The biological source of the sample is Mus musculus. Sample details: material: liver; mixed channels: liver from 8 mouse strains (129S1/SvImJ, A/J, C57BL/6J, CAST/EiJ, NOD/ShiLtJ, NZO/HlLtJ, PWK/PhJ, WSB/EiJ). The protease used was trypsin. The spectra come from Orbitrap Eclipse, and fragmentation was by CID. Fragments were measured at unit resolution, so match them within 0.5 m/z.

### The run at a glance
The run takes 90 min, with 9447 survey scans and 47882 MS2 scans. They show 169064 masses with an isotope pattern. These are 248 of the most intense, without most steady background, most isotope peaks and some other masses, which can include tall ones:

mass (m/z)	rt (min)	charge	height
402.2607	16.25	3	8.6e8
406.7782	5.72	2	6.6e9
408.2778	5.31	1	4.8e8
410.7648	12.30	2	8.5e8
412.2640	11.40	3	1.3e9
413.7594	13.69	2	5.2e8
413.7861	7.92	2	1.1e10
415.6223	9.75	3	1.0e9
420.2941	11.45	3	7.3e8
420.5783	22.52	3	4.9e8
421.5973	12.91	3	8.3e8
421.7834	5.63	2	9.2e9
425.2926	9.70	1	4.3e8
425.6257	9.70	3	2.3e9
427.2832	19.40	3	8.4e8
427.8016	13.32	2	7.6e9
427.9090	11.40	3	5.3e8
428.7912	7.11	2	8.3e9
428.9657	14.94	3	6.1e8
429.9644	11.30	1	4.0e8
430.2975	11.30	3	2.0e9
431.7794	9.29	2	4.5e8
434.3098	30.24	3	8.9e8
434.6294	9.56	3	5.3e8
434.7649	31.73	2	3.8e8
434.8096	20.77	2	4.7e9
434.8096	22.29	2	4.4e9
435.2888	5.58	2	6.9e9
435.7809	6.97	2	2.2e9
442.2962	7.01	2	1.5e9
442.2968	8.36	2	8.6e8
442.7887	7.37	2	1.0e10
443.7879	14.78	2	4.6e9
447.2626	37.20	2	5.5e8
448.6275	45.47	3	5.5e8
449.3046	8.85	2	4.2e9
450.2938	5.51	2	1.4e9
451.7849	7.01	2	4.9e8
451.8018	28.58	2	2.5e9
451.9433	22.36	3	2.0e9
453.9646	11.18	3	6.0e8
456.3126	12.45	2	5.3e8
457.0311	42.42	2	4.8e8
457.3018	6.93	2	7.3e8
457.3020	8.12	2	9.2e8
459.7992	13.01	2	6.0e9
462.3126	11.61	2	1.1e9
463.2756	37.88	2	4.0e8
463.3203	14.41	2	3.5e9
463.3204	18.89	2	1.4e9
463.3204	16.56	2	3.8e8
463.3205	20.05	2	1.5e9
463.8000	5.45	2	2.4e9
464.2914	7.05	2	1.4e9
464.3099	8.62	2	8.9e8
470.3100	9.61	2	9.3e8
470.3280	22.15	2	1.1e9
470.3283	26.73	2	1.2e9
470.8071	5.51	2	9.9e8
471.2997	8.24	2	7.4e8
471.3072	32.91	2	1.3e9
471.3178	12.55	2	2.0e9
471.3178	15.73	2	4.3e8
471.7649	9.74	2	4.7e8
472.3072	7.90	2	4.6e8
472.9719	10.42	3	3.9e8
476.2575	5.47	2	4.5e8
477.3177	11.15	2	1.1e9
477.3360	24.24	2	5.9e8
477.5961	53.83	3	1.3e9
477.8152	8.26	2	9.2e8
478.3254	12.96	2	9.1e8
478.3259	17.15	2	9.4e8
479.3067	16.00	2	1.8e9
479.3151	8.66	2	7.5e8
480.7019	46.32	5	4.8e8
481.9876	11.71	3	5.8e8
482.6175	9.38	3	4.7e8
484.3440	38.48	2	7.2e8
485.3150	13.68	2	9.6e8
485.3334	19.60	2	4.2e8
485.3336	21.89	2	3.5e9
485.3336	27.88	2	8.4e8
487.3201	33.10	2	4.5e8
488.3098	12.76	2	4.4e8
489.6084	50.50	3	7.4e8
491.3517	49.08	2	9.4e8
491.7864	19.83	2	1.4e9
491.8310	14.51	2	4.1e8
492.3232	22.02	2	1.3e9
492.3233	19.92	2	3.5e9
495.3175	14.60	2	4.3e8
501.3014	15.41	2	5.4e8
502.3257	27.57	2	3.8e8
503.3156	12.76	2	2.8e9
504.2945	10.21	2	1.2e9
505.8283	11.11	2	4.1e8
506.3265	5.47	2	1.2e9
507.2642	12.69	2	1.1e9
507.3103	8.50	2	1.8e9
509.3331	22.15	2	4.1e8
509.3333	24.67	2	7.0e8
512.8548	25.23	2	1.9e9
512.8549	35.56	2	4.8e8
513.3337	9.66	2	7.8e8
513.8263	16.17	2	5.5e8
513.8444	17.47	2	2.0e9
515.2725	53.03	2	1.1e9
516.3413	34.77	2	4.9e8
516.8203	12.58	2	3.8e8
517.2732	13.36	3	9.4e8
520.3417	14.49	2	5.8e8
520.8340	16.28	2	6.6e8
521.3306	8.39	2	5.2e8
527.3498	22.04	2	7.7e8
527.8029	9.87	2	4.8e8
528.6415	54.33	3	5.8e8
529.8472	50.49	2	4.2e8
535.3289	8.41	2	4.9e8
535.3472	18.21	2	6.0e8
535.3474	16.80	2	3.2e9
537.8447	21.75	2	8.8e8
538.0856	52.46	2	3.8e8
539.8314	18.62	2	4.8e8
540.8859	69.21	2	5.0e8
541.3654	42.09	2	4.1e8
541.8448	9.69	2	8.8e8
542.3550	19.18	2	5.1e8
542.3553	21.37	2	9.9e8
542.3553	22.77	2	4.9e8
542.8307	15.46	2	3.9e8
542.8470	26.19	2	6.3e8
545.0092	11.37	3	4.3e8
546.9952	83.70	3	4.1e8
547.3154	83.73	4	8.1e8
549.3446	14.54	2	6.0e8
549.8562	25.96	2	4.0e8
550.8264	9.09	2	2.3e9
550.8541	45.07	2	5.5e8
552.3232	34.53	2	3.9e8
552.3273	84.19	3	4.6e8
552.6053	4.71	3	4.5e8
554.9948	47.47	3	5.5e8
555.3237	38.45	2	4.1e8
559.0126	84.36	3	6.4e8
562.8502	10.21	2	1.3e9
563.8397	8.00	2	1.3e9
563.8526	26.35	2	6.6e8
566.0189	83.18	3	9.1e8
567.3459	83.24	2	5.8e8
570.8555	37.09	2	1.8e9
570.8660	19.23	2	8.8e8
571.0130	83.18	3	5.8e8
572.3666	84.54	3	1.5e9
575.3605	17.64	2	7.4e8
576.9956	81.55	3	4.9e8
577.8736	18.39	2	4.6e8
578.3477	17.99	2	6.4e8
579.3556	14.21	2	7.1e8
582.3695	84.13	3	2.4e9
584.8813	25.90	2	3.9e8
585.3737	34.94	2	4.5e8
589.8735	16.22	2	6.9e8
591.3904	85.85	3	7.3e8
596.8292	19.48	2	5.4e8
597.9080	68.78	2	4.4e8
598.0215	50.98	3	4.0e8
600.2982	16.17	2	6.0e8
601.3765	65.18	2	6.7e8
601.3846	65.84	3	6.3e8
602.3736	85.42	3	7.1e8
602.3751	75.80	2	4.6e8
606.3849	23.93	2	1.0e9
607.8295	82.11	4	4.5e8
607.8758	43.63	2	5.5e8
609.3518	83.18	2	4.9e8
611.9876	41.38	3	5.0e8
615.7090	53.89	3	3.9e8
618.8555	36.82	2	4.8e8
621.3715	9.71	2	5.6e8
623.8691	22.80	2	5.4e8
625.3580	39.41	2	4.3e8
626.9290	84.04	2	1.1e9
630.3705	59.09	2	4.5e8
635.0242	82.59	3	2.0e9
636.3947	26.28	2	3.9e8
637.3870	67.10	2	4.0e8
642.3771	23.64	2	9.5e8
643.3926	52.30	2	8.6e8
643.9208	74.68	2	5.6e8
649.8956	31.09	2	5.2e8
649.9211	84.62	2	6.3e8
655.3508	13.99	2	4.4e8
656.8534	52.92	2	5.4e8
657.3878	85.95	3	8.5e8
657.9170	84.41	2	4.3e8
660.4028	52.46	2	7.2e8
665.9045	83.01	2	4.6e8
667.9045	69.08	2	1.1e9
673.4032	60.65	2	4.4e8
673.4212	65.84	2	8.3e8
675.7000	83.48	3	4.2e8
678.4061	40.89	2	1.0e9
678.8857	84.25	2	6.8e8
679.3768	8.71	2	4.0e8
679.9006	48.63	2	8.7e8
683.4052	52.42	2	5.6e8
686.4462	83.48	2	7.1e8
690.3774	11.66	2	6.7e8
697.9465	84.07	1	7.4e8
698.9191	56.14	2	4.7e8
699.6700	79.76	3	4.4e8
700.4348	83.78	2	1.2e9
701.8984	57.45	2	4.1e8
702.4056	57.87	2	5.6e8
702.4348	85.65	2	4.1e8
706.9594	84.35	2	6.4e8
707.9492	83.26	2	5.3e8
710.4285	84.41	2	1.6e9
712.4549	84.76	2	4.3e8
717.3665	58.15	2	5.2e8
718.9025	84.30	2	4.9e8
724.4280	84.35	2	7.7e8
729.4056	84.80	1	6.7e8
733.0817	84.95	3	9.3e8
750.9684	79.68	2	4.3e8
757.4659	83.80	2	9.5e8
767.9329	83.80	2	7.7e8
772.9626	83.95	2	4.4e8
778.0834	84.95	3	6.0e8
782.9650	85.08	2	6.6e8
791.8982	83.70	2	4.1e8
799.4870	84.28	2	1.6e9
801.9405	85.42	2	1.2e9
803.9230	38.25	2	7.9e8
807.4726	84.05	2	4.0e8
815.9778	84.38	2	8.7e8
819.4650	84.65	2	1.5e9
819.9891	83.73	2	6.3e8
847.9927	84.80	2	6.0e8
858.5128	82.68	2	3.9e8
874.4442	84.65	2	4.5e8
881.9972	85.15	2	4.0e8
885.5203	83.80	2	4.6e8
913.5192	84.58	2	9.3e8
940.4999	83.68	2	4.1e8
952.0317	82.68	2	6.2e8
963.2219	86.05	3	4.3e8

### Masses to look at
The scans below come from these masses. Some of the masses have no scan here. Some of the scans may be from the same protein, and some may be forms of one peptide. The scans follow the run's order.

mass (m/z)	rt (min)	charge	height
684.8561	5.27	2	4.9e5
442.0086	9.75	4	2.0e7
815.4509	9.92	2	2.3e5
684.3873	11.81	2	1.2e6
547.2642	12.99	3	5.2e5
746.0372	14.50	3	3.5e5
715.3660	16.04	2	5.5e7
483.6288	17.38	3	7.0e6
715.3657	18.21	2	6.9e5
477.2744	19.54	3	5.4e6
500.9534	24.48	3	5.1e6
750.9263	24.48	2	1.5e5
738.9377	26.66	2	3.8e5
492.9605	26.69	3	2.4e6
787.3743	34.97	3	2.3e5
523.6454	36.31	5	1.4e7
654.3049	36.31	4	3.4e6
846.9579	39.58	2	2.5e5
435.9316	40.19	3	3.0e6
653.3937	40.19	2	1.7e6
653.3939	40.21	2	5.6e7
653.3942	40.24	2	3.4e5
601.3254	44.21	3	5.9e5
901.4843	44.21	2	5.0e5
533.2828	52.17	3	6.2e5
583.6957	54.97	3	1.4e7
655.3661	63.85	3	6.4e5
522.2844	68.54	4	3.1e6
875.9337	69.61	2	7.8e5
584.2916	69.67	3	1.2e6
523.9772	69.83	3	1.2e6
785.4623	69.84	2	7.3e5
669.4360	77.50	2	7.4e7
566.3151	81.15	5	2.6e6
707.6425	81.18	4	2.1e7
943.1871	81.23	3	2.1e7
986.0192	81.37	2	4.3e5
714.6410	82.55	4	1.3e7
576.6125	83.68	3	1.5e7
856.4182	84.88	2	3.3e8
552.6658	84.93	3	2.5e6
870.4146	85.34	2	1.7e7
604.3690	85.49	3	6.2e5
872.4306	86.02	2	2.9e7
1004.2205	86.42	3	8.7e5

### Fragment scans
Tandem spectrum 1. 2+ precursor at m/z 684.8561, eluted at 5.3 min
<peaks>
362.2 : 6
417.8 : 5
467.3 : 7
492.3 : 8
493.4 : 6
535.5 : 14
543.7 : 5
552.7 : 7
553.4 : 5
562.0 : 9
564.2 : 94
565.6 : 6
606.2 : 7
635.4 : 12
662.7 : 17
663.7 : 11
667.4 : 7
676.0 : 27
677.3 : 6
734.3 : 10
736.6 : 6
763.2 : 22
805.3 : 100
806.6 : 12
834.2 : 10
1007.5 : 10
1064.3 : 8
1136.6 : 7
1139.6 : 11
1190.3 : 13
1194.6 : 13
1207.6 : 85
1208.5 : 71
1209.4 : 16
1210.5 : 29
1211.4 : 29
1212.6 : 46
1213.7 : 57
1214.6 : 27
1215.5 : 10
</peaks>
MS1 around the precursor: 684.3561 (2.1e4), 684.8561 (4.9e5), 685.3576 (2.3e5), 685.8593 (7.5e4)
Hits:
  [TMTpro]-GSDAGAASTTAR (prob. 0.99)
From: Short-chain specific acyl-CoA dehydrogenase, mitochondrial (Acads, Q07417)
Fragment assignments: 362.2 = b1, 535.5 = y5, 564.2 = b3, 606.2 = y6, 635.4 = b4, 676.0 = prec-H2O++, 677.3 = y7, 734.3 = y8, 763.2 = b6, 805.3 = y9, 834.2 = b7, 1007.5 = y11, 1194.6 = b11

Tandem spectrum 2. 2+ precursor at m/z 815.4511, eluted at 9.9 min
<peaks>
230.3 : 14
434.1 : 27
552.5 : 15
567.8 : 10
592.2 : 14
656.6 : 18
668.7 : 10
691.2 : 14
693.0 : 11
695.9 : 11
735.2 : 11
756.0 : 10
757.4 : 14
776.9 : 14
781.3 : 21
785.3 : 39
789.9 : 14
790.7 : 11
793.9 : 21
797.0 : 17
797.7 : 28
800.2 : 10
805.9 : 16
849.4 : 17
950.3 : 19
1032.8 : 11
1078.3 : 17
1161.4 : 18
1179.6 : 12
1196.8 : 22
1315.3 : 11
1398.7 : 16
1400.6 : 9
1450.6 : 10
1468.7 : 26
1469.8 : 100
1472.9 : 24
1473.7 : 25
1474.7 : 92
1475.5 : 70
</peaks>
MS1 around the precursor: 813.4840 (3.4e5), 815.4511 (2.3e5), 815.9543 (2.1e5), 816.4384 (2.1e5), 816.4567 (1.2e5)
Hits:
  [TMTpro]-EASEQTQTK[TMTpro] (prob. 0.98)
From: FK506-binding protein 15 (Fkbp15, Q6P9Q6)
Fragment assignments: 434.1 = b1, 592.2 = b3, 781.3 = y4, 849.4 = b5, 950.3 = b6, 1078.3 = b7, 1161.4 = b8-H2O, 1179.6 = b8 or y8-NH3, 1196.8 = y8

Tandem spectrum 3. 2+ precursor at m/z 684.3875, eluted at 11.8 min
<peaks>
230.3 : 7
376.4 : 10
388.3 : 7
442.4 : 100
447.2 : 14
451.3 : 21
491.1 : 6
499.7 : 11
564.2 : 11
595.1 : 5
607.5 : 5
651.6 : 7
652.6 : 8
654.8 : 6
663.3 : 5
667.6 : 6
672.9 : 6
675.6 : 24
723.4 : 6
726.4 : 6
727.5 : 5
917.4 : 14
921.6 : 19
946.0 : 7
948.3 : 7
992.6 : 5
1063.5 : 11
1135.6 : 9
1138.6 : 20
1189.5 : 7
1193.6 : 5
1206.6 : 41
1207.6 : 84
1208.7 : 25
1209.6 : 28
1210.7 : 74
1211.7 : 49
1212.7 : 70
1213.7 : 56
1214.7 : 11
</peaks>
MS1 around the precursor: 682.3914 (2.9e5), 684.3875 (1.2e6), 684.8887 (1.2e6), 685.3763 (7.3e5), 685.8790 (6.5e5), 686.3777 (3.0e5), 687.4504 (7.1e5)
Hits: unassigned

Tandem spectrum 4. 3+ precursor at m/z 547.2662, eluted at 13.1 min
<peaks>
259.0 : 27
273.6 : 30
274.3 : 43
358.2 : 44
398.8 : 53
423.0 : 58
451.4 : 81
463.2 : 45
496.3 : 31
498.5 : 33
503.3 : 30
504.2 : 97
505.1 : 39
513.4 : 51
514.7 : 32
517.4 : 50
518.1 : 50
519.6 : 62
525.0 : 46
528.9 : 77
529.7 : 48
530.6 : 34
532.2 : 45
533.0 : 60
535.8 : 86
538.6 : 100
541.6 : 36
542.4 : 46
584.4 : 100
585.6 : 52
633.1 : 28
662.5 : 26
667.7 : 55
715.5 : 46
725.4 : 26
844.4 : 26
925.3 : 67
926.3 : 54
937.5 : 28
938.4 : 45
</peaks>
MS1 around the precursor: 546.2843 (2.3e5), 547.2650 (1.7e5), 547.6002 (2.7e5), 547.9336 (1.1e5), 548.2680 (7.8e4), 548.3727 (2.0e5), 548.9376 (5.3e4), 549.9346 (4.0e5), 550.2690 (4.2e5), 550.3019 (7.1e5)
Hits:
  [TMTpro]-AQYEEMANHSR (prob. 0.99)
From: Keratin, type II cytoskeletal 7 (Krt7, Q9DCV7) (or a close relative)
Fragment assignments: 358.2 = y6++, 423.0 = y7++, 463.2 = b5++, 504.2 = b2, 505.1 = b2 isotope, 513.4 = y4, 528.9 = b6++, 541.6 = prec-H2O+++, 584.4 = y5, 633.1 = y10++, 715.5 = y6, 844.4 = y7

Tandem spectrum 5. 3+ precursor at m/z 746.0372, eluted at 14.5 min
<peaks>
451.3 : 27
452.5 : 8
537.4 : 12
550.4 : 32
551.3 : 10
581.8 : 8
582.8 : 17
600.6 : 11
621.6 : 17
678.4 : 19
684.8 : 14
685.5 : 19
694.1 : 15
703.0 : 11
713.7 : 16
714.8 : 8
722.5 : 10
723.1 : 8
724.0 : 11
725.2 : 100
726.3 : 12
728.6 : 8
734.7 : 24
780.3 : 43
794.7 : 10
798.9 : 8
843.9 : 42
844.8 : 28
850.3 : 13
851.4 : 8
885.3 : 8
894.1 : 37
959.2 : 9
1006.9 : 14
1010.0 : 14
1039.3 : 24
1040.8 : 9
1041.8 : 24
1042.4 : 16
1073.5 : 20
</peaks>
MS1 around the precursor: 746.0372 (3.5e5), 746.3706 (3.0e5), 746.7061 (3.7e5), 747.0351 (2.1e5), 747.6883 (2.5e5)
Hits:
  [TMTpro]-EAHSDDNPSEGDGAVK[TMTpro] (prob. 0.99)
From: Rho guanine nucleotide exchange factor 12 (Arhgef12, Q8R4H2)
Fragment assignments: 451.3 = y1, 537.4 = b7++, 550.4 = y2, 551.3 = y2 isotope, 621.6 = y3, 678.4 = y4, 684.8 = b10-H2O++, 694.1 = b10++, 722.5 = b11++, 780.3 = b12++, 843.9 = b14++, 850.3 = y6, 851.4 = y6 isotope, 1073.5 = b7

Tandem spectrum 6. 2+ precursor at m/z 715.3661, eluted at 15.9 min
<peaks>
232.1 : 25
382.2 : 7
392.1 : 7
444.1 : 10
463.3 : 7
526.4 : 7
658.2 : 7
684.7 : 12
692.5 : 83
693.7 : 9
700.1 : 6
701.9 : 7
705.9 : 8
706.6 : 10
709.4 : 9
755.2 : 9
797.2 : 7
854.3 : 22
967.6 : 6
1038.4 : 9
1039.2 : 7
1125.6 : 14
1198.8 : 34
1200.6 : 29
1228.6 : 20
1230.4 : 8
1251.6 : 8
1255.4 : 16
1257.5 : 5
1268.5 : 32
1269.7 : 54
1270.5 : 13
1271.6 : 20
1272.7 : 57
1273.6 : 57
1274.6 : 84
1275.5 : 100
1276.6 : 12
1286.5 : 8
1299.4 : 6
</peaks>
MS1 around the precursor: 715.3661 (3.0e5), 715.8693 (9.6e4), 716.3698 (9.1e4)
Hits:
  [TMTpro]-SAT[Formyl]YVNTEGR (prob. 0.40)
  none of these (prob. 0.60)
From: NADH-ubiquinone oxidoreductase 75 kDa subunit, mitochondrial (Ndufs1, Q91VD9), if the peptide is right
Fragment assignments: 232.1 = y2, 392.1 = b1, 444.1 = y4-H2O, 463.3 = b2, 658.2 = y6-NH3, 706.6 = prec-H2O++, 755.2 = b4, 854.3 = b5, 967.6 = y8, 1038.4 = y9, 1039.2 = y9 isotope, 1198.8 = b8, 1255.4 = b9

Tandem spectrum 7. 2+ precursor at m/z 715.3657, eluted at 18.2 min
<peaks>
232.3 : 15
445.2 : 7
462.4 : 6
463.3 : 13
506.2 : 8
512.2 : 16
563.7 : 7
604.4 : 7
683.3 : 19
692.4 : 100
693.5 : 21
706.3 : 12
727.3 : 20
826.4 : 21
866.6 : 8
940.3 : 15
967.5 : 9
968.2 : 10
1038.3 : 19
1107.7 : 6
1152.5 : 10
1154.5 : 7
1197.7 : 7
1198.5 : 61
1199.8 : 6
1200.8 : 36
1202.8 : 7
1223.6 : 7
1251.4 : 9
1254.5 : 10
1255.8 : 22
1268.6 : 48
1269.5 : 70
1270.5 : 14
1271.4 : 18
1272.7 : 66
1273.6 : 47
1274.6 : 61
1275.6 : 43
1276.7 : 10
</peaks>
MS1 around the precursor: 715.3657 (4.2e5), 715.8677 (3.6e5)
Hits:
  [TMTpro]-SATYVNT[Formyl]EGR (prob. 0.85)
  none of these (prob. 0.15)
From: NADH-ubiquinone oxidoreductase 75 kDa subunit, mitochondrial (Ndufs1, Q91VD9)
Fragment assignments: 232.3 = y2, 445.2 = b2-H2O, 463.3 = b2, 604.4 = y5, 706.3 = prec-H2O++, 727.3 = b4, 826.4 = b5, 866.6 = y7, 940.3 = b6, 967.5 = y8, 1038.3 = y9, 1198.5 = b8, 1255.8 = b9

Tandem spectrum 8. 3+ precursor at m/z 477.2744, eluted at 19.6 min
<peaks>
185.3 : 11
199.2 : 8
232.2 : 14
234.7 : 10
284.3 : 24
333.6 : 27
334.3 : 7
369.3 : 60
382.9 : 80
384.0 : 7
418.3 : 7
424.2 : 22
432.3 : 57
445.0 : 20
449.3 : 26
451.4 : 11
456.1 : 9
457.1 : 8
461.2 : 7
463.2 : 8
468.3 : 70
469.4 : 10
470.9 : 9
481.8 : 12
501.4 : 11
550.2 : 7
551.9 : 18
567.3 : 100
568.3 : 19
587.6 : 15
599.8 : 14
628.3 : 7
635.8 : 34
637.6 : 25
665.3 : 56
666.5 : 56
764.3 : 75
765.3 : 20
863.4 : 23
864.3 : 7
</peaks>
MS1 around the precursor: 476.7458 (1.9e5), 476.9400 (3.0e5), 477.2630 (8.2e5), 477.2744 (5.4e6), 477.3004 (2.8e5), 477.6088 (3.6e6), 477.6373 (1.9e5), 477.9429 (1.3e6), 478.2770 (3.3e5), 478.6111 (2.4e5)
Hits:
  [TMTpro]-SASDVVVVHGR (prob. 0.99)
From: 3-ketoacyl-CoA thiolase B, peroxisomal (Acaa1b, Q8VCH0) (or a close relative)
Fragment assignments: 185.3 = y3++, 232.2 = y2, 234.7 = y4++, 284.3 = y5++, 333.6 = y6++, 369.3 = y3, 382.9 = b5++, 432.3 = b6++, 463.2 = b2, 468.3 = y4, 469.4 = y4 isotope, 481.8 = b7++, 550.2 = b3, 567.3 = y5, 568.3 = y5 isotope, 599.8 = b9++, 628.3 = b10++, 665.3 = b4, 764.3 = b5, 863.4 = b6, 864.3 = b6 isotope

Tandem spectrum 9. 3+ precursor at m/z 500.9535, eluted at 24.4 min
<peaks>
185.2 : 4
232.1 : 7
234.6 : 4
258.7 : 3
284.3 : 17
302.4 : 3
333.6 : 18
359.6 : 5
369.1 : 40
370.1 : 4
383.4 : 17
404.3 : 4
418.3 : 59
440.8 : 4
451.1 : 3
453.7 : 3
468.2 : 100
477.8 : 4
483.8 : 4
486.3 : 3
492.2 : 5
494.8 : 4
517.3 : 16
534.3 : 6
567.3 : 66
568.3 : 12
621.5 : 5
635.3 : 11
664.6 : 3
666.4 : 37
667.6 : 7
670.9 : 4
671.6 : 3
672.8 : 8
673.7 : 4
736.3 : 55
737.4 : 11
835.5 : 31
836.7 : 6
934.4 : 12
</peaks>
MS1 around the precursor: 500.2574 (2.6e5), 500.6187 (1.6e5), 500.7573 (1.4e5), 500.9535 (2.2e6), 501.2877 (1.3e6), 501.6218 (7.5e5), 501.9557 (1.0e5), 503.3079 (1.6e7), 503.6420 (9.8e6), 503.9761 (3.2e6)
Against scan 8, the neutral mass is about 71.04 Da heavier. Recurring here: that scan's y2, y3, y3++, y4, y4++, y5, y5++ and y6++. Shifted by that mass, divided by the ion's charge: scan 8's b2 to 534.3 (b3 here), b4 to 736.3 (b5 here), b5 to 835.5 (b6 here), b5++ to 418.3 (b6++ here), b6 to 934.4 (b7 here).
Hits:
  [TMTpro]-ASASDVVVVHGR (prob. 0.99)
From: 3-ketoacyl-CoA thiolase B, peroxisomal (Acaa1b, Q8VCH0) (or a close relative)
Fragment assignments: 185.2 = y3++, 232.1 = y2, 234.6 = y4++, 284.3 = y5++, 333.6 = y6++, 369.1 = y3, 370.1 = y3 isotope, 383.4 = y7++, 418.3 = b6++, 440.8 = y8++, 451.1 = y4-NH3, 468.2 = y4, 517.3 = b8++, 534.3 = b3, 567.3 = y5, 568.3 = y5 isotope, 635.3 = b10++, 666.4 = y6, 667.6 = y6 isotope, 736.3 = b5, 737.4 = b5 isotope, 835.5 = b6, 836.7 = b6 isotope, 934.4 = b7

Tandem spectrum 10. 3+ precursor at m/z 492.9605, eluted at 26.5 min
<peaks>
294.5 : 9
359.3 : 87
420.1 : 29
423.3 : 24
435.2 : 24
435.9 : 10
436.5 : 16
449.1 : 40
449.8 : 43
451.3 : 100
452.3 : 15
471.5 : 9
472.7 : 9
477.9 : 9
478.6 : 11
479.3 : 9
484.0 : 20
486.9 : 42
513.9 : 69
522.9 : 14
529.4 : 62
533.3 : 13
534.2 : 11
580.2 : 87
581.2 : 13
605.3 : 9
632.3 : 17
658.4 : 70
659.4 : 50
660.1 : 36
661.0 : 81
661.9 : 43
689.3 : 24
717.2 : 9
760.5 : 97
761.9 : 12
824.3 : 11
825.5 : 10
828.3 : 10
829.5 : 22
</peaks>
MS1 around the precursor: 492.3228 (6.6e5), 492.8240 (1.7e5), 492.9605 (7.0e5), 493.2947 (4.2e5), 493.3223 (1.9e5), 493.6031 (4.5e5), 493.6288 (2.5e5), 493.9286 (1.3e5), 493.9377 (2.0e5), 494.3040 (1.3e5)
Hits:
  [TMTpro]-DIVGAHEK[TMTpro] (prob. 0.99)
From: Kynureninase (Kynu, Q9CXF0)
Fragment assignments: 359.3 = y3++, 420.1 = b1, 423.3 = y5++, 449.1 = b6++, 451.3 = y1, 452.3 = y1 isotope, 472.7 = y6++, 486.9 = prec-H2O+++, 513.9 = b7++, 529.4 = y7++, 533.3 = b2, 580.2 = y2, 581.2 = y2 isotope, 632.3 = b3, 689.3 = b4, 717.2 = y3, 828.3 = y5-NH3

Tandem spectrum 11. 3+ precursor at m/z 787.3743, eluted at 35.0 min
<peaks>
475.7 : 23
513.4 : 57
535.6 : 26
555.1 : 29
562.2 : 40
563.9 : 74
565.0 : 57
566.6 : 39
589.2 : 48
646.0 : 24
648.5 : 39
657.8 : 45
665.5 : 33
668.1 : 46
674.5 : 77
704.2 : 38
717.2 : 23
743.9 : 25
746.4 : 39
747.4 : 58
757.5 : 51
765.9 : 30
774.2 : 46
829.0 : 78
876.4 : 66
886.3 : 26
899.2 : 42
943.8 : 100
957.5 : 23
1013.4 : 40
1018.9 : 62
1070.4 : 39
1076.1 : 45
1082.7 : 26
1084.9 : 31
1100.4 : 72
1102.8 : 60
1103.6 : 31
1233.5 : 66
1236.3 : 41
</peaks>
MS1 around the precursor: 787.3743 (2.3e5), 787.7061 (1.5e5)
Hits:
  [TMTpro]-EEAIEHNYGGHDDDLSVR (prob. 0.99)
From: Ubiquitin carboxyl-terminal hydrolase 7 (Usp7, Q6A4J8)
Fragment assignments: 535.6 = y10++, 589.2 = y5, 646.0 = b8++, 674.5 = b9++ or y12++, 704.2 = y6, 747.4 = b4, 829.0 = b12++, 876.4 = b5, 886.3 = b13++, 899.2 = y16++, 943.8 = b14++, 1013.4 = y9 or b6, 1070.4 = y10, 1233.5 = y11

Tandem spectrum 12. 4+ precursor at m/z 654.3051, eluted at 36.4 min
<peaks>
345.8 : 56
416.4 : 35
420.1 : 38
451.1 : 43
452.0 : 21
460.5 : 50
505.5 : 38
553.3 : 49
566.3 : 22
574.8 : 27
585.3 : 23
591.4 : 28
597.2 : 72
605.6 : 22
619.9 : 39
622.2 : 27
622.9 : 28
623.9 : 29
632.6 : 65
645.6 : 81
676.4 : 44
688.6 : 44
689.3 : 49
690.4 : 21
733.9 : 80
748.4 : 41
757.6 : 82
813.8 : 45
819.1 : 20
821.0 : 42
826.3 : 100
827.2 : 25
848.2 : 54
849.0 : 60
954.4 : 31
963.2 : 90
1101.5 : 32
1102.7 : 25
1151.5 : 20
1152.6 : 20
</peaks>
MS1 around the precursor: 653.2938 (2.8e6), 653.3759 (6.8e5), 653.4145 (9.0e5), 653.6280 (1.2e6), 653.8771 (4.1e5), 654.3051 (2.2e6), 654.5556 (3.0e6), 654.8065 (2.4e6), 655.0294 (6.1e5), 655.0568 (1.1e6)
Hits:
  [TMTpro]-DYQDFQHLDNDNDHHQLR (prob. 0.99)
From: Asialoglycoprotein receptor 1 (Asgr1, P34927)
Fragment assignments: 345.8 = y5++, 420.1 = b1, 505.5 = y12+++, 553.3 = y4, 574.8 = y9++, 597.2 = y14+++, 619.9 = b7++, 632.6 = y10++, 676.4 = b8++, 689.3 = y11++, 733.9 = b9++ or b15+++, 757.6 = y12++, 826.3 = b4, 827.2 = b4 isotope, 848.2 = b11++, 963.2 = b13++, 1101.5 = b6

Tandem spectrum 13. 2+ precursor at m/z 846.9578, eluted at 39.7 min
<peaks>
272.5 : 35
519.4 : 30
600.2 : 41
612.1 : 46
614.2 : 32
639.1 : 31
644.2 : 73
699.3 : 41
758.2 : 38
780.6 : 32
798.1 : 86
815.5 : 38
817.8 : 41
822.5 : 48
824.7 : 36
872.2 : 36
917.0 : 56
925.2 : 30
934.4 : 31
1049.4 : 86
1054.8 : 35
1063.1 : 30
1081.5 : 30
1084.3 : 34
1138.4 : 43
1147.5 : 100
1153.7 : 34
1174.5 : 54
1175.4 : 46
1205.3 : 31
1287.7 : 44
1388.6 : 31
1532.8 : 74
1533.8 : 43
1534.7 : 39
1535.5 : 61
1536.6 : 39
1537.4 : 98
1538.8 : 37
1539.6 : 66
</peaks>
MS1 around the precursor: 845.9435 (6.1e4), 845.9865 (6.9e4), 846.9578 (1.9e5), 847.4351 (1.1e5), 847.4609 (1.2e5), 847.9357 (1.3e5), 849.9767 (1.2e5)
Hits:
  [TMTpro]-TITVSQDEGVRPS (prob. 0.60)
  none of these (prob. 0.40)
From: 3-ketoacyl-CoA thiolase B, peroxisomal (Acaa1b, Q8VCH0) (or a close relative), if the peptide is right
Fragment assignments: 519.4 = b2, 644.2 = y6, 934.4 = b6, 1049.4 = b7, 1174.5 = y11, 1175.4 = y11 isotope, 1287.7 = y12

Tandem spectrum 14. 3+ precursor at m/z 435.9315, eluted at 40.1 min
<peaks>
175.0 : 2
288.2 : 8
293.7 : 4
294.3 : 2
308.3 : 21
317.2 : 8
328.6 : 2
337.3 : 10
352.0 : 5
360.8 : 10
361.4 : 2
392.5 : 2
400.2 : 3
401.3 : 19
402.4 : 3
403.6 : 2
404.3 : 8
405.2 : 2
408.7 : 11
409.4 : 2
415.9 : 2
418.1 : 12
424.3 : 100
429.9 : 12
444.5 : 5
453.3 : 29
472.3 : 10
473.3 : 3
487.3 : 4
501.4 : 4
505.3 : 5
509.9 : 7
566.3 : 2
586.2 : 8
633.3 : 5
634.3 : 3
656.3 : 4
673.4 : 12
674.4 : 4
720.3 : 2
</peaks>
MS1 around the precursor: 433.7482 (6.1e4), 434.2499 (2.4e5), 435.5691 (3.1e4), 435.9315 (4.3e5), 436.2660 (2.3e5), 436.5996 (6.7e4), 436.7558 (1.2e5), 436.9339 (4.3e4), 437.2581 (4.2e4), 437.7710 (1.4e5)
Hits:
  [TMTpro]-VTQSNAILR (prob. 0.99)
From: Glutathione S-transferase Mu 3 (Gstm3, P19639) (or a close relative)
Fragment assignments: 175.0 = y1, 288.2 = y2, 293.7 = y5++, 317.2 = b3++, 337.3 = y6++, 360.8 = b4++, 401.3 = y3, 402.4 = y3 isotope, 404.3 = b1, 405.2 = b1 isotope, 408.7 = b5-H2O++, 418.1 = b5++, 429.9 = prec-H2O+++, 453.3 = b6++, 472.3 = y4, 473.3 = y4 isotope, 487.3 = b2-H2O, 505.3 = b2, 509.9 = b7++, 566.3 = b8++, 633.3 = b3, 634.3 = b3 isotope, 673.4 = y6, 674.4 = y6 isotope, 720.3 = b4

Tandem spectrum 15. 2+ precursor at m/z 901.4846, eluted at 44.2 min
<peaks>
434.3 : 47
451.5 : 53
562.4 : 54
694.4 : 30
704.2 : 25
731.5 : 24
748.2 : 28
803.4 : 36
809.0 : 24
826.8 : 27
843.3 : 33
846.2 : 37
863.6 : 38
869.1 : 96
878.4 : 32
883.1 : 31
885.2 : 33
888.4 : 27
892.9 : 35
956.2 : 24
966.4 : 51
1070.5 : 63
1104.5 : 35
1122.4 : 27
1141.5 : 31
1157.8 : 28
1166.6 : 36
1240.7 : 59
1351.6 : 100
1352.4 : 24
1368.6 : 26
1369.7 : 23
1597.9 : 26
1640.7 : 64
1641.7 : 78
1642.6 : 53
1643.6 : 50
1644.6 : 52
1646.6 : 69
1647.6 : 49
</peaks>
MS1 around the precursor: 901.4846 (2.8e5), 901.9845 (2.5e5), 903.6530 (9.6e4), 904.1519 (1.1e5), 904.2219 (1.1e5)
Hits:
  [TMTpro]-EQGIASSMQDK[TMTpro] (prob. 0.99)
From: 7-alpha-hydroxycholest-4-en-3-one 12-alpha-hydroxylase (Cyp8b1, O88962)
Fragment assignments: 434.3 = b1, 451.5 = y1, 562.4 = b2, 694.4 = y3, 803.4 = b5, 892.9 = prec-H2O++, 1070.5 = y7, 1240.7 = y9, 1351.6 = b10, 1368.6 = y10, 1369.7 = y10 isotope

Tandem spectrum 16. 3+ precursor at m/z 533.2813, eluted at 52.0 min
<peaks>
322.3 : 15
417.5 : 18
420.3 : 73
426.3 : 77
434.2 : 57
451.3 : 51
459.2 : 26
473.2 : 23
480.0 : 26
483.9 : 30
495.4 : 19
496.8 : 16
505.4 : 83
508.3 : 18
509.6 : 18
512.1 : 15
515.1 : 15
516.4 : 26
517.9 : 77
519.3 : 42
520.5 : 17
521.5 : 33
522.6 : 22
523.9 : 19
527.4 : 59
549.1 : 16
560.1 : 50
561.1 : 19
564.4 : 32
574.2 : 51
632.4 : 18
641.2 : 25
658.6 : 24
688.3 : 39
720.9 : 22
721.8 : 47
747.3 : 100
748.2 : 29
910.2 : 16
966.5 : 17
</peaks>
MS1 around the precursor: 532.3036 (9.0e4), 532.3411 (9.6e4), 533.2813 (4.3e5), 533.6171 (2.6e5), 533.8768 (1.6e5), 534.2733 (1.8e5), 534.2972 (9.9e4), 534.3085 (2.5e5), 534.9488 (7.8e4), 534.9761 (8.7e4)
Hits:
  [TMTpro]-S[Formyl]VIDYQTHFR (prob. 0.90)
From: Transmembrane emp24 domain-containing protein 7 (Tmed7, D3YZZ5)
Fragment assignments: 322.3 = y2, 420.3 = b1, 426.3 = y6++, 459.2 = y3, 483.9 = y7++, 519.3 = b2, 527.4 = prec-H2O+++, 560.1 = y4, 561.1 = y4 isotope, 632.4 = b3, 688.3 = y5, 747.3 = b4, 748.2 = b4 isotope, 966.5 = y7

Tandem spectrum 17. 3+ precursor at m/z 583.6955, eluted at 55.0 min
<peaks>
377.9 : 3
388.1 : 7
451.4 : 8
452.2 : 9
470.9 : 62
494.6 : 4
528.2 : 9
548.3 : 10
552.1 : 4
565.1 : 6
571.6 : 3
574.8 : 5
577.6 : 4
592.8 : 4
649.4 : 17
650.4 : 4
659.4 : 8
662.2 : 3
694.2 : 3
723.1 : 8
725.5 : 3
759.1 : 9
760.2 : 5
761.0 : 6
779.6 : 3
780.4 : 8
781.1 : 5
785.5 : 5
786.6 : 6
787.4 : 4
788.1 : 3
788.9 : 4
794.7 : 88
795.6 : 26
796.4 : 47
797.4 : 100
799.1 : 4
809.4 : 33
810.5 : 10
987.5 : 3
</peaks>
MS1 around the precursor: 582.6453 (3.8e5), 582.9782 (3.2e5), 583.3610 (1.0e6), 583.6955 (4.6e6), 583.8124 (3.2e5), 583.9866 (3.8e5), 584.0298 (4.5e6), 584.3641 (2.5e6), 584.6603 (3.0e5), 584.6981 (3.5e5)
Hits:
  [TMTpro]-FIEDGK[TMTpro]K[TMTpro] (prob. 0.98)
From: Cytochrome P450 7B1 (Cyp7b1, Q60991)
Fragment assignments: 451.4 = y1, 452.2 = b1, 470.9 = y3++, 528.2 = y4++, 548.3 = b2-NH3, 592.8 = y5++, 649.4 = y6++, 694.2 = b3, 809.4 = b4, 810.5 = b4 isotope

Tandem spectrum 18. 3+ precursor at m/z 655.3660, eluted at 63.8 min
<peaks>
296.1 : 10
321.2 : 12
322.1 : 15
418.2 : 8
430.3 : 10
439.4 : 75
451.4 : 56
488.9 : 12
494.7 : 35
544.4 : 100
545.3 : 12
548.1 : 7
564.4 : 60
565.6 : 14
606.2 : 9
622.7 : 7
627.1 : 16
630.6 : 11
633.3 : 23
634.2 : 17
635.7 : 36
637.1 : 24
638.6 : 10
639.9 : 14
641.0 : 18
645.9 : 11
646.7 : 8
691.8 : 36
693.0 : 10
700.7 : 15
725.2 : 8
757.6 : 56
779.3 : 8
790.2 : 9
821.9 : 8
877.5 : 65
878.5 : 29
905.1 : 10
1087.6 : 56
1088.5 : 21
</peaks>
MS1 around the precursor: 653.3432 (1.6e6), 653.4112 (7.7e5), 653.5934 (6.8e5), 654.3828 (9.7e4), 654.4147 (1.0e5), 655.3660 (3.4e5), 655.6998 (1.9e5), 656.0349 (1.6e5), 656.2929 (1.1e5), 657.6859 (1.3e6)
Hits:
  [TMTpro]-GEPAEAEVPSEIK[TMTpro] (prob. 0.90)
From: FK506-binding protein 15 (Fkbp15, Q6P9Q6)
Fragment assignments: 430.3 = b6++, 439.4 = y5++, 451.4 = y1, 488.9 = y6++, 494.7 = b7++, 544.4 = b8++, 564.4 = y2, 565.6 = y2 isotope, 691.8 = b11-H2O++, 700.7 = b11++, 757.6 = b12++, 877.5 = y5, 878.5 = y5 isotope, 1087.6 = b8, 1088.5 = b8 isotope

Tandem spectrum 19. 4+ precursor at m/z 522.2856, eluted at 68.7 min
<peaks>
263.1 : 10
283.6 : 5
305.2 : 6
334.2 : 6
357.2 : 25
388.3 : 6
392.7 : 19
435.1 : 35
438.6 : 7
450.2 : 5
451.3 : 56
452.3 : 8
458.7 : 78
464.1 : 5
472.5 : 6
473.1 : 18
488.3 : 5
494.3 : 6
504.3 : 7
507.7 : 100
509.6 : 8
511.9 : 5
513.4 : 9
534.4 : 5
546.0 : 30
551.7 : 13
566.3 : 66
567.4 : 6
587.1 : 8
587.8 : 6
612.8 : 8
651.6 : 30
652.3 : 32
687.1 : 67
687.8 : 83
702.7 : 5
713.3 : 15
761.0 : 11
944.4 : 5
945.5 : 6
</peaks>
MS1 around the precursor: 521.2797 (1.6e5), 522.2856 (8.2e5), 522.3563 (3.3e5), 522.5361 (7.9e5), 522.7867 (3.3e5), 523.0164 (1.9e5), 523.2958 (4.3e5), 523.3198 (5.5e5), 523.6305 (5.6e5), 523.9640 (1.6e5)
Hits:
  [TMTpro]-NHFTVAQAEAFDK[TMTpro] (prob. 0.99)
From: Sulfotransferase 2A8 (Sult2a8, Q8BGL3) (or a close relative)
Fragment assignments: 283.6 = y2++, 357.2 = y3++, 392.7 = y4++, 451.3 = y1, 551.7 = b7++, 566.3 = y2, 567.4 = y2 isotope, 652.3 = b9++, 687.8 = b10++, 713.3 = y3, 761.0 = b11++

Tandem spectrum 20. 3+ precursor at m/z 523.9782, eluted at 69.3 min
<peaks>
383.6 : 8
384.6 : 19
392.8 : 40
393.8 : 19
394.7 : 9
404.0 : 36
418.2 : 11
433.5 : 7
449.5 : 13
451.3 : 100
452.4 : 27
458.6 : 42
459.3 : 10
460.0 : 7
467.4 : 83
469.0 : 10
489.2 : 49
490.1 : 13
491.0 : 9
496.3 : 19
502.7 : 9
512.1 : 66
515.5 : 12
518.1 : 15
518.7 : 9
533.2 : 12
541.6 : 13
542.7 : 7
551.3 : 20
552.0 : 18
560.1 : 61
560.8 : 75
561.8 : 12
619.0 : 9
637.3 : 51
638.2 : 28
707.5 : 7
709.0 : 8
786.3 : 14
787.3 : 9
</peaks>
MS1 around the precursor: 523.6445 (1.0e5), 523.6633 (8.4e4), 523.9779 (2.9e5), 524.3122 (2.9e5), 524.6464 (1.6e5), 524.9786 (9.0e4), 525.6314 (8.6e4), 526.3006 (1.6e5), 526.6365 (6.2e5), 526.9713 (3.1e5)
Hits:
  [TMTpro]-LAPSLM[Oxidation]DAK[TMTpro] (prob. 0.98)
From: Glycine N-acyltransferase-like protein Keg1 (Keg1, Q9DCY0)
Fragment assignments: 383.6 = y4-H2O++, 392.8 = y4++, 418.2 = b1, 449.5 = y5++, 451.3 = y1, 452.4 = y1 isotope, 467.4 = b6++, 489.2 = b2, 490.1 = b2 isotope, 518.1 = prec-H2O+++, 541.6 = y7++, 560.1 = b8++, 637.3 = y3, 638.2 = y3 isotope, 786.3 = b5, 787.3 = b5 isotope

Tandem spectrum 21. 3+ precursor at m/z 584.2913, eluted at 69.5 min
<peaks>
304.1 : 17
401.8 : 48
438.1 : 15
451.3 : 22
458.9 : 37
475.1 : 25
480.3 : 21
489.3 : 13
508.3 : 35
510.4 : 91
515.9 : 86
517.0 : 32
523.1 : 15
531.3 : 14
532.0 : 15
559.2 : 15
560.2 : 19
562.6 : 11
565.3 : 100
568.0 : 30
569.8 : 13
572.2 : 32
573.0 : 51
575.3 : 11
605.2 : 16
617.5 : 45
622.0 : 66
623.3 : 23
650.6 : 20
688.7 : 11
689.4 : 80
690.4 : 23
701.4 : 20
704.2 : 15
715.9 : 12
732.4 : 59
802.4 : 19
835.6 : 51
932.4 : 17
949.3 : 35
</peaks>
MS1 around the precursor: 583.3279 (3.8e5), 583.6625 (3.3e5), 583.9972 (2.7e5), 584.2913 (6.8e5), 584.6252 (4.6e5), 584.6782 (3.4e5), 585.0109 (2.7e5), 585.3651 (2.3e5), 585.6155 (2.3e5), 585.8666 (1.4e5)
Hits:
  [TMTpro]-IAAELNCDPTDER (prob. 0.99)
From: Kynureninase (Kynu, Q9CXF0)
Fragment assignments: 304.1 = y2, 458.9 = b6++, 475.1 = y8++, 489.3 = b2, 510.4 = b7++, 532.0 = y9++, 560.2 = b3, 568.0 = b8++, 617.5 = y5, 689.4 = b4, 690.4 = b4 isotope, 732.4 = y6, 802.4 = b5, 949.3 = y8

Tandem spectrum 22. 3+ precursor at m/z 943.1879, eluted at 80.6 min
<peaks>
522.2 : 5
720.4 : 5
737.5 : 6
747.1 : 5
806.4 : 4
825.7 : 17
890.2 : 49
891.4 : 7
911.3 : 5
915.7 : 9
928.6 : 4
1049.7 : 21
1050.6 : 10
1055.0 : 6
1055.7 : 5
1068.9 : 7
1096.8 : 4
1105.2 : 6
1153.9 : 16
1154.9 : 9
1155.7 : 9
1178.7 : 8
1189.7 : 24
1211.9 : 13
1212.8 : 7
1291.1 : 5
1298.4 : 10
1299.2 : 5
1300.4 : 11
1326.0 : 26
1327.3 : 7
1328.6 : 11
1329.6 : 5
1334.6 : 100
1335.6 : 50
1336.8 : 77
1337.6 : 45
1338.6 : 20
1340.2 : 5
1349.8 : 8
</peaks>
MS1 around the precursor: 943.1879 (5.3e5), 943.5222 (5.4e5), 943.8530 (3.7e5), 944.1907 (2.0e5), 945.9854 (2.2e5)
Hits:
  [TMTpro]-TITVSQDEGVRPSTTMQGLAK[TMTpro] (prob. 0.99)
From: 3-ketoacyl-CoA thiolase B, peroxisomal (Acaa1b, Q8VCH0) (or a close relative)
Fragment assignments: 806.4 = b5, 825.7 = y13++, 890.2 = y14++, 1049.7 = b7, 1050.6 = b7 isotope, 1055.0 = y17++, 1068.9 = b17++, 1153.9 = b19++ or y8, 1178.7 = b8, 1211.9 = y20++, 1334.6 = b10, 1335.6 = b10 isotope

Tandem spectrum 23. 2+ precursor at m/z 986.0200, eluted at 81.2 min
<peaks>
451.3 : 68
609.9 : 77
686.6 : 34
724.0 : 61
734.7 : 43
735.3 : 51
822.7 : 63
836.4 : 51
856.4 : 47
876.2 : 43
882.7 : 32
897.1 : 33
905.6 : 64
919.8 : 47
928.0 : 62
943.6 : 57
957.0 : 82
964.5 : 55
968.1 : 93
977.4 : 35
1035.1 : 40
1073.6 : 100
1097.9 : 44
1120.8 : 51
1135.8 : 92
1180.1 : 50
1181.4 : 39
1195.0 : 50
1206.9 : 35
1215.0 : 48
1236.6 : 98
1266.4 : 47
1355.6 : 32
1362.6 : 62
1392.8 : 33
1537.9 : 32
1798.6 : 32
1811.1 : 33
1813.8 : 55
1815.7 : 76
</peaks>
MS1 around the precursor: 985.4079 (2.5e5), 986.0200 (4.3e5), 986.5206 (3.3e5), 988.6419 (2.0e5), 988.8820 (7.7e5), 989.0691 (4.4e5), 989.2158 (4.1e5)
Hits:
  [TMTpro]-EEGDS[Formyl]WVLNGTK[TMTpro] (prob. 0.35)
  none of these (prob. 0.65)
From: Short-chain specific acyl-CoA dehydrogenase, mitochondrial (Acads, Q07417), if the peptide is right
Fragment assignments: 451.3 = y1, 735.3 = b4, 836.4 = y5, 1236.6 = y8, 1362.6 = b9, 1537.9 = y11

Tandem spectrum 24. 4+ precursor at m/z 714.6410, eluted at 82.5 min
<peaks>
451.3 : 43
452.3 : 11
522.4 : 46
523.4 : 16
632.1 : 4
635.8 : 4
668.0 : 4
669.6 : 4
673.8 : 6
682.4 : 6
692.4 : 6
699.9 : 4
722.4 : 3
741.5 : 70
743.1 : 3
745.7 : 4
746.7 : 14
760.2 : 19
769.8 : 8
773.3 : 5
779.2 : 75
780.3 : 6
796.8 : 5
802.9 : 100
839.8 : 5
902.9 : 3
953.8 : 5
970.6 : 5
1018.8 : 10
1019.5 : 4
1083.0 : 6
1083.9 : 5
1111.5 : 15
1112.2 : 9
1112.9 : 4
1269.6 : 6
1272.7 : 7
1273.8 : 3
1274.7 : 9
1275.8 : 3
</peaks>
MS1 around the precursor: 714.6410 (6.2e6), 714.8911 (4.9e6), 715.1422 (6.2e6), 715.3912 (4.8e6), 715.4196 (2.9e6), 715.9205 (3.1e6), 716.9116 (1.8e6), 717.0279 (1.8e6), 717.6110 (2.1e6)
Hits: unassigned

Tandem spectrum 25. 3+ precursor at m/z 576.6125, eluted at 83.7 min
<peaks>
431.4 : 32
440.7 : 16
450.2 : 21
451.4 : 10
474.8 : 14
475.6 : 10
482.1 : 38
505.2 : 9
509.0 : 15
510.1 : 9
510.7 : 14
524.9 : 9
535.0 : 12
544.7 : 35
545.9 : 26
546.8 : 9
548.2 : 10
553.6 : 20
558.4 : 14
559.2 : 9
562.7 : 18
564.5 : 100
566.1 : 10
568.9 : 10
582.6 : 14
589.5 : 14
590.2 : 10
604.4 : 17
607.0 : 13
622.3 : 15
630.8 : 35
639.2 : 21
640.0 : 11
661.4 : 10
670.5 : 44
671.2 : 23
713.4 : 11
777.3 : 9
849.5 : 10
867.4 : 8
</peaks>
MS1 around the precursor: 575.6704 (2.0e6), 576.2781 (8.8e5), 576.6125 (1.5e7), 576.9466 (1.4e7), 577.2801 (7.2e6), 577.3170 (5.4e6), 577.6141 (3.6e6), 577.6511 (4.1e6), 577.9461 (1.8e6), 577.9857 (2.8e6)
Hits:
  [TMTpro]-M[Oxidation]MFMSSATAFQR (prob. 0.45)
  [TMTpro]-MMFM[Oxidation]SSATAFQR (prob. 0.25)
  [TMTpro]-MM[Oxidation]FMSSATAFQR (prob. 0.20)
These differ only in where the modification sits.
From: Microsomal glutathione S-transferase 1 (Mgst1, Q91VS7)
Fragment assignments (first sequence): 431.4 = b4++, 450.2 = y3, 544.7 = b7-H2O++, 622.3 = y5, 630.8 = b9-H2O++, 777.3 = b11++, 867.4 = y8

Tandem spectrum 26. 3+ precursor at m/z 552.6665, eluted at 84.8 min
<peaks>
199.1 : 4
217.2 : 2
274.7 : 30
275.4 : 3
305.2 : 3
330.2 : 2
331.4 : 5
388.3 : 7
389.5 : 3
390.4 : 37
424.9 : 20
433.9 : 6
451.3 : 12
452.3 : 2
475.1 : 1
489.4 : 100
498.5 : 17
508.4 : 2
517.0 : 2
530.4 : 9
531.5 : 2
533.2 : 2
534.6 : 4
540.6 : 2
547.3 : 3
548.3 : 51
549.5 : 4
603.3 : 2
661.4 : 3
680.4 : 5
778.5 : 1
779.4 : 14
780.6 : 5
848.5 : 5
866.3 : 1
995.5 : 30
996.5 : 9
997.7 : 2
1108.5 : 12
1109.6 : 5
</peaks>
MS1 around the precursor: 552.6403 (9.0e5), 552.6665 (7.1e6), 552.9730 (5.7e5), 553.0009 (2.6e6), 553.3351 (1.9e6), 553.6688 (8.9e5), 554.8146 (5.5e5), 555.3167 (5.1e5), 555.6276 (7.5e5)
Hits:
  [TMTpro]-VEFVSELPK[TMTpro] (prob. 0.99)
From: Acyl-coenzyme A synthetase ACSM1, mitochondrial (Acsm1, Q91VA0)
Fragment assignments: 274.7 = y2++, 331.4 = y3++, 390.4 = b4++, 424.9 = b5-H2O++, 433.9 = b5++, 451.3 = y1, 452.3 = y1 isotope, 498.5 = b6++, 530.4 = y2-H2O, 531.5 = y2-H2O isotope, 548.3 = y2, 549.5 = y2 isotope, 661.4 = y3, 680.4 = b3, 779.4 = b4, 780.6 = b4 isotope, 848.5 = b5-H2O, 995.5 = b6, 996.5 = b6 isotope, 1108.5 = b7, 1109.6 = b7 isotope

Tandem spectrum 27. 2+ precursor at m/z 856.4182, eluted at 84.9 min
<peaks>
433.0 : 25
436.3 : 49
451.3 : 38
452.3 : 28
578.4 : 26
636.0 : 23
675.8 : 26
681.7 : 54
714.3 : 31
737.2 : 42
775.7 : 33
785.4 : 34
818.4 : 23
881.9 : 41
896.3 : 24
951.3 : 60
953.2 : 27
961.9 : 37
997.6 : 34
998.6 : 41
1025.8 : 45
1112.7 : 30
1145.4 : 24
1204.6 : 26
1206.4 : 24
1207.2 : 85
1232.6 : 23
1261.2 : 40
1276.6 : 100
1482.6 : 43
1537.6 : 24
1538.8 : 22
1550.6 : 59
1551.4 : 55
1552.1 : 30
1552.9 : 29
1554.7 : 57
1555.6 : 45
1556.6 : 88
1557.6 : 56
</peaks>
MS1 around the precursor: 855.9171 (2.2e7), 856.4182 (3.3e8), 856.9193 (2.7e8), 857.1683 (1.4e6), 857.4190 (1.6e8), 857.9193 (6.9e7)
Hits:
  [TMTpro]-MMFMSSATAFQR (prob. 0.90)
From: Microsomal glutathione S-transferase 1 (Mgst1, Q91VS7)
Fragment assignments: 436.3 = b1, 714.3 = b3, 998.6 = y9, 1145.4 = y10, 1276.6 = y11, 1537.6 = b11, 1538.8 = b11 isotope

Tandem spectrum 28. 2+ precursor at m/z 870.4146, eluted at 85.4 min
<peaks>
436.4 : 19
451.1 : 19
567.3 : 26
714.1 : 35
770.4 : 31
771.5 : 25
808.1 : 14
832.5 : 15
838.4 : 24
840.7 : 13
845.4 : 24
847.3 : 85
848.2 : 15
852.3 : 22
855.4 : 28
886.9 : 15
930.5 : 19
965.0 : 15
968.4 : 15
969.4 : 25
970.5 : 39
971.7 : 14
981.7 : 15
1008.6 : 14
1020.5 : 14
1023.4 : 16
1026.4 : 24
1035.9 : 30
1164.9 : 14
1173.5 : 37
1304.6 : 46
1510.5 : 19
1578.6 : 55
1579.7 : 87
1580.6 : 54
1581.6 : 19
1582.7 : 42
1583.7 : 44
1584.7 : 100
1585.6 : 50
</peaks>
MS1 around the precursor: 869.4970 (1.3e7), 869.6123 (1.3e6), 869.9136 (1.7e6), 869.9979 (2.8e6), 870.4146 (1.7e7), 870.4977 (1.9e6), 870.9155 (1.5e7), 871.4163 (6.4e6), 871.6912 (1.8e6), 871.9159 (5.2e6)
Hits:
  [TMTpro]-MMFMSS[Formyl]ATAFQR (prob. 0.15)
  [TMTpro]-MMFMSSAT[Formyl]AFQR (prob. 0.15)
  [TMTpro]-MMFMS[Formyl]SATAFQR (prob. 0.05)
  none of these (prob. 0.65)
These differ only in where the modification sits.
From: Microsomal glutathione S-transferase 1 (Mgst1, Q91VS7), if the peptide is right
Fragment assignments (first sequence): 436.4 = b1, 567.3 = b2, 845.4 = b4, 1026.4 = y9, 1173.5 = y10, 1304.6 = y11

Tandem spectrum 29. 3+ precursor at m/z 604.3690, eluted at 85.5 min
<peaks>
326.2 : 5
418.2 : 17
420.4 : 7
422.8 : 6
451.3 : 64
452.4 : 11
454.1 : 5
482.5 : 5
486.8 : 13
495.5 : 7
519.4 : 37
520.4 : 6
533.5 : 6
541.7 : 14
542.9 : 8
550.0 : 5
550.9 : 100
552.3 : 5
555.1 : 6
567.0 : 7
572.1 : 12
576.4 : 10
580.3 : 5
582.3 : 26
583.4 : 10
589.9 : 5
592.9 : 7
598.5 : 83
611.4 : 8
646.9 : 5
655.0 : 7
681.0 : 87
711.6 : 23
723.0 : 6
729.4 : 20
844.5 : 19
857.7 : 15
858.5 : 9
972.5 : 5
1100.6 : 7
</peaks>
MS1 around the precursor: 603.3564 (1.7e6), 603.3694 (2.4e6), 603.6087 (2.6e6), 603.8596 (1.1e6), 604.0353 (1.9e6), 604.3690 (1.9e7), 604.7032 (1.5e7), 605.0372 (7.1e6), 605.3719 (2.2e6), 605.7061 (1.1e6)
Hits:
  [TMTpro]-LTPLDQQLFK[TMTpro] (prob. 0.99)
From: Glycine N-acyltransferase-like protein Keg1 (Keg1, Q9DCY0)
Fragment assignments: 418.2 = b1, 420.4 = y4++, 422.8 = b5++, 451.3 = y1, 452.4 = y1 isotope, 486.8 = b6++, 519.4 = b2, 520.4 = b2 isotope, 541.7 = y6++ or b7-H2O++, 550.9 = b7++, 580.3 = y2-H2O, 646.9 = y8++, 681.0 = b9++, 729.4 = b4, 844.5 = b5, 972.5 = b6, 1100.6 = b7

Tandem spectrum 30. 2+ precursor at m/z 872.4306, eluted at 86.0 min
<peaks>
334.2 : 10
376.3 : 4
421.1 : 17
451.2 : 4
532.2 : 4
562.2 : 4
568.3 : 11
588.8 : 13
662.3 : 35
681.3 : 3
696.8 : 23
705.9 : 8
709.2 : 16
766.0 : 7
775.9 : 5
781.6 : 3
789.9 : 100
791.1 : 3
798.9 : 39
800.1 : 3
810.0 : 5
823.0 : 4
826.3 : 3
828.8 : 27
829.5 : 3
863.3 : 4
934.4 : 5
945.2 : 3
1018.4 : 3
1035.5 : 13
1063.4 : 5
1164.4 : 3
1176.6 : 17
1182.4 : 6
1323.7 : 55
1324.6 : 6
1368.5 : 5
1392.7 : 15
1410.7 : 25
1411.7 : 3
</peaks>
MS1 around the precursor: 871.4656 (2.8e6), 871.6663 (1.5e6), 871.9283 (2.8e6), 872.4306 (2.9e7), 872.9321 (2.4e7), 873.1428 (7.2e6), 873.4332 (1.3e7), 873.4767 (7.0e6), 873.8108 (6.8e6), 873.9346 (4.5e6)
Hits:
  [TMTpro]-AADFPQELFSWE (prob. 0.99)
From: Sulfotransferase 2A8 (Sult2a8, Q8BGL3)
Fragment assignments: 334.2 = y2, 376.3 = b1, 421.1 = y3, 562.2 = b3, 568.3 = y4, 709.2 = b4, 863.3 = prec-H2O++, 934.4 = b6, 1018.4 = y8-NH3, 1035.5 = y8, 1063.4 = b7, 1164.4 = y9-H2O, 1176.6 = b8, 1182.4 = y9, 1323.7 = b9, 1324.6 = b9 isotope, 1368.5 = y11, 1392.7 = b10-H2O, 1410.7 = b10, 1411.7 = b10 isotope

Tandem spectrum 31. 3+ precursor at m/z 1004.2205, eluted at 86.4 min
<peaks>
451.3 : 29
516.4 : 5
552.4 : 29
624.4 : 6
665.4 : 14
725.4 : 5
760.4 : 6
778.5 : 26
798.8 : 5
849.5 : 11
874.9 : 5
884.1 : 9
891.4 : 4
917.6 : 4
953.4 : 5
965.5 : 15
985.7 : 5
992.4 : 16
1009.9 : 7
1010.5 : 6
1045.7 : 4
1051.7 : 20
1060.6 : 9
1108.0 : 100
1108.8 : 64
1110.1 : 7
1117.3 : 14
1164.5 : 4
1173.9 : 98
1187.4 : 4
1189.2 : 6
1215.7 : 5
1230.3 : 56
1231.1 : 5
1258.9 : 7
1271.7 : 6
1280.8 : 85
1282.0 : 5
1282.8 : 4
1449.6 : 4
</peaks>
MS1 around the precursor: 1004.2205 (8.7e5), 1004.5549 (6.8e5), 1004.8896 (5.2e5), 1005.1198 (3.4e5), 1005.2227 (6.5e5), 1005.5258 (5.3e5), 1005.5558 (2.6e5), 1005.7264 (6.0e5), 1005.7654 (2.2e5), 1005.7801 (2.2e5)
Hits:
  [TMTpro]-QLMDNEVLMAFTSYATIILTK[TMTpro] (prob. 0.90)
From: Microsomal glutathione S-transferase 1 (Mgst1, Q91VS7)
Fragment assignments: 451.3 = y1, 552.4 = y2, 665.4 = y3, 725.4 = b10++, 778.5 = y4, 798.8 = b11++, 849.5 = b12++, 884.1 = b13-H2O++, 965.5 = b14-H2O++, 1009.9 = b15++, 1045.7 = y7-H2O, 1051.7 = b16-H2O++, 1060.6 = b16++, 1108.0 = b17-H2O++, 1110.1 = y17++, 1117.3 = b17++, 1164.5 = b18-H2O++, 1173.9 = b18++, 1230.3 = b19++, 1271.7 = b20-H2O++, 1280.8 = b20++, 1449.6 = b10

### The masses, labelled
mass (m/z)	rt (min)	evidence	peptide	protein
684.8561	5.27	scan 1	[TMTpro]-GSDAGAASTTAR	Acads
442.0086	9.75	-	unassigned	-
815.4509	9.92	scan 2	[TMTpro]-EASEQTQTK[TMTpro]	Fkbp15
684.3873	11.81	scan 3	unassigned	-
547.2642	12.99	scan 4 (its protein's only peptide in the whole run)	[TMTpro]-AQYEEMANHSR	Krt7 (or a close relative) (rests on one peptide)
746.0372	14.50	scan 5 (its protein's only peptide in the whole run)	[TMTpro]-EAHSDDNPSEGDGAVK[TMTpro]	Arhgef12 (rests on one peptide)
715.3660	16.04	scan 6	[TMTpro]-SAT[Formyl]YVNTEGR (only a guess)	Ndufs1, if the peptide is right
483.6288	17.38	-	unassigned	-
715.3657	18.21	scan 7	[TMTpro]-SATYVNT[Formyl]EGR	Ndufs1
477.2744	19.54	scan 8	[TMTpro]-SASDVVVVHGR	Acaa1b (or a close relative)
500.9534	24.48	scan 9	[TMTpro]-ASASDVVVVHGR	Acaa1b (or a close relative)
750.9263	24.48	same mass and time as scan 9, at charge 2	[TMTpro]-ASASDVVVVHGR	Acaa1b (or a close relative)
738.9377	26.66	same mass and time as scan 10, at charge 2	[TMTpro]-DIVGAHEK[TMTpro]	Kynu
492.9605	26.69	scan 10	[TMTpro]-DIVGAHEK[TMTpro]	Kynu
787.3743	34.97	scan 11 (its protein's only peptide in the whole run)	[TMTpro]-EEAIEHNYGGHDDDLSVR	Usp7 (rests on one peptide)
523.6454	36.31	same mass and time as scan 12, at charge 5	[TMTpro]-DYQDFQHLDNDNDHHQLR	Asgr1
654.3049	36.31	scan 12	[TMTpro]-DYQDFQHLDNDNDHHQLR	Asgr1
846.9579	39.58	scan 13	[TMTpro]-TITVSQDEGVRPS (uncertain)	Acaa1b (or a close relative), if the peptide is right
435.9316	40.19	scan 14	[TMTpro]-VTQSNAILR	Gstm3 (or a close relative)
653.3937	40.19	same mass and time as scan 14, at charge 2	[TMTpro]-VTQSNAILR	Gstm3 (or a close relative)
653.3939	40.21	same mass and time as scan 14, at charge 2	[TMTpro]-VTQSNAILR	Gstm3 (or a close relative)
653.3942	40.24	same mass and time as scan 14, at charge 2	[TMTpro]-VTQSNAILR	Gstm3 (or a close relative)
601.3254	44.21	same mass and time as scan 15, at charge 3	[TMTpro]-EQGIASSMQDK[TMTpro]	Cyp8b1
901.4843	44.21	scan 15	[TMTpro]-EQGIASSMQDK[TMTpro]	Cyp8b1
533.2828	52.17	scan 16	[TMTpro]-S[Formyl]VIDYQTHFR	Tmed7
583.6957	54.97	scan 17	[TMTpro]-FIEDGK[TMTpro]K[TMTpro]	Cyp7b1
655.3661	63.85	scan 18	[TMTpro]-GEPAEAEVPSEIK[TMTpro]	Fkbp15
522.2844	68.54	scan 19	[TMTpro]-NHFTVAQAEAFDK[TMTpro]	Sult2a8 (or a close relative)
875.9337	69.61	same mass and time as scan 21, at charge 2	[TMTpro]-IAAELNCDPTDER	Kynu
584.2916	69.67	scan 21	[TMTpro]-IAAELNCDPTDER	Kynu
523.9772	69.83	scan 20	[TMTpro]-LAPSLM[Oxidation]DAK[TMTpro]	Keg1
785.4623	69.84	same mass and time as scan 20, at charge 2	[TMTpro]-LAPSLM[Oxidation]DAK[TMTpro]	Keg1
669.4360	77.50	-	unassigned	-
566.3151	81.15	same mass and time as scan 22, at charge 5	[TMTpro]-TITVSQDEGVRPSTTMQGLAK[TMTpro]	Acaa1b (or a close relative)
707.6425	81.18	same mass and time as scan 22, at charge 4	[TMTpro]-TITVSQDEGVRPSTTMQGLAK[TMTpro]	Acaa1b (or a close relative)
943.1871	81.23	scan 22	[TMTpro]-TITVSQDEGVRPSTTMQGLAK[TMTpro]	Acaa1b (or a close relative)
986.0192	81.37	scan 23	[TMTpro]-EEGDS[Formyl]WVLNGTK[TMTpro] (only a guess)	Acads, if the peptide is right
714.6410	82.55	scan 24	unassigned	-
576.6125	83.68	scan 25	[TMTpro]-M[Oxidation]MFMSSATAFQR (site uncertain)	Mgst1
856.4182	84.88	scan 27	[TMTpro]-MMFMSSATAFQR	Mgst1
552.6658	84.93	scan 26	[TMTpro]-VEFVSELPK[TMTpro]	Acsm1
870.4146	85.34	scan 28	[TMTpro]-MMFMSS[Formyl]ATAFQR (only a guess)	Mgst1, if the peptide is right
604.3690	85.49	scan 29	[TMTpro]-LTPLDQQLFK[TMTpro]	Keg1
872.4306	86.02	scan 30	[TMTpro]-AADFPQELFSWE	Sult2a8
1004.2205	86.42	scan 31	[TMTpro]-QLMDNEVLMAFTSYATIILTK[TMTpro]	Mgst1

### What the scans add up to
- Scans 2 and 18: 2 peptides of FK506-binding protein 15 (Fkbp15, Q6P9Q6). These scans cover residues 697-705 and 1003-1015 of its 1216 residues.
- Scans 8, 9 and 22: 3 peptides of 3-ketoacyl-CoA thiolase B, peroxisomal (Acaa1b, Q8VCH0). These scans cover residues 33-44 and 239-259 of its 424 residues. Each could also come from a close relative. Scan 13 may belong here too.
- Scans 10 and 21: 2 peptides of Kynureninase (Kynu, Q9CXF0). These scans cover residues 16-28 and 122-129 of its 464 residues.
- Scans 19 and 30: 2 peptides of Sulfotransferase 2A8 (Sult2a8, Q8BGL3). These scans cover residues 253-265 and 271-282 of its 282 residues. 1 of the peptides could also come from a close relative.
- Scans 20 and 29: 2 peptides of Glycine N-acyltransferase-like protein Keg1 (Keg1, Q9DCY0). These scans cover residues 142-150 and 159-168 of its 295 residues.
- Scans 25, 27 and 31: 2 peptides of Microsomal glutathione S-transferase 1 (Mgst1, Q91VS7). These scans cover residues 6-38 of its 155 residues. Scan 28 may belong here too.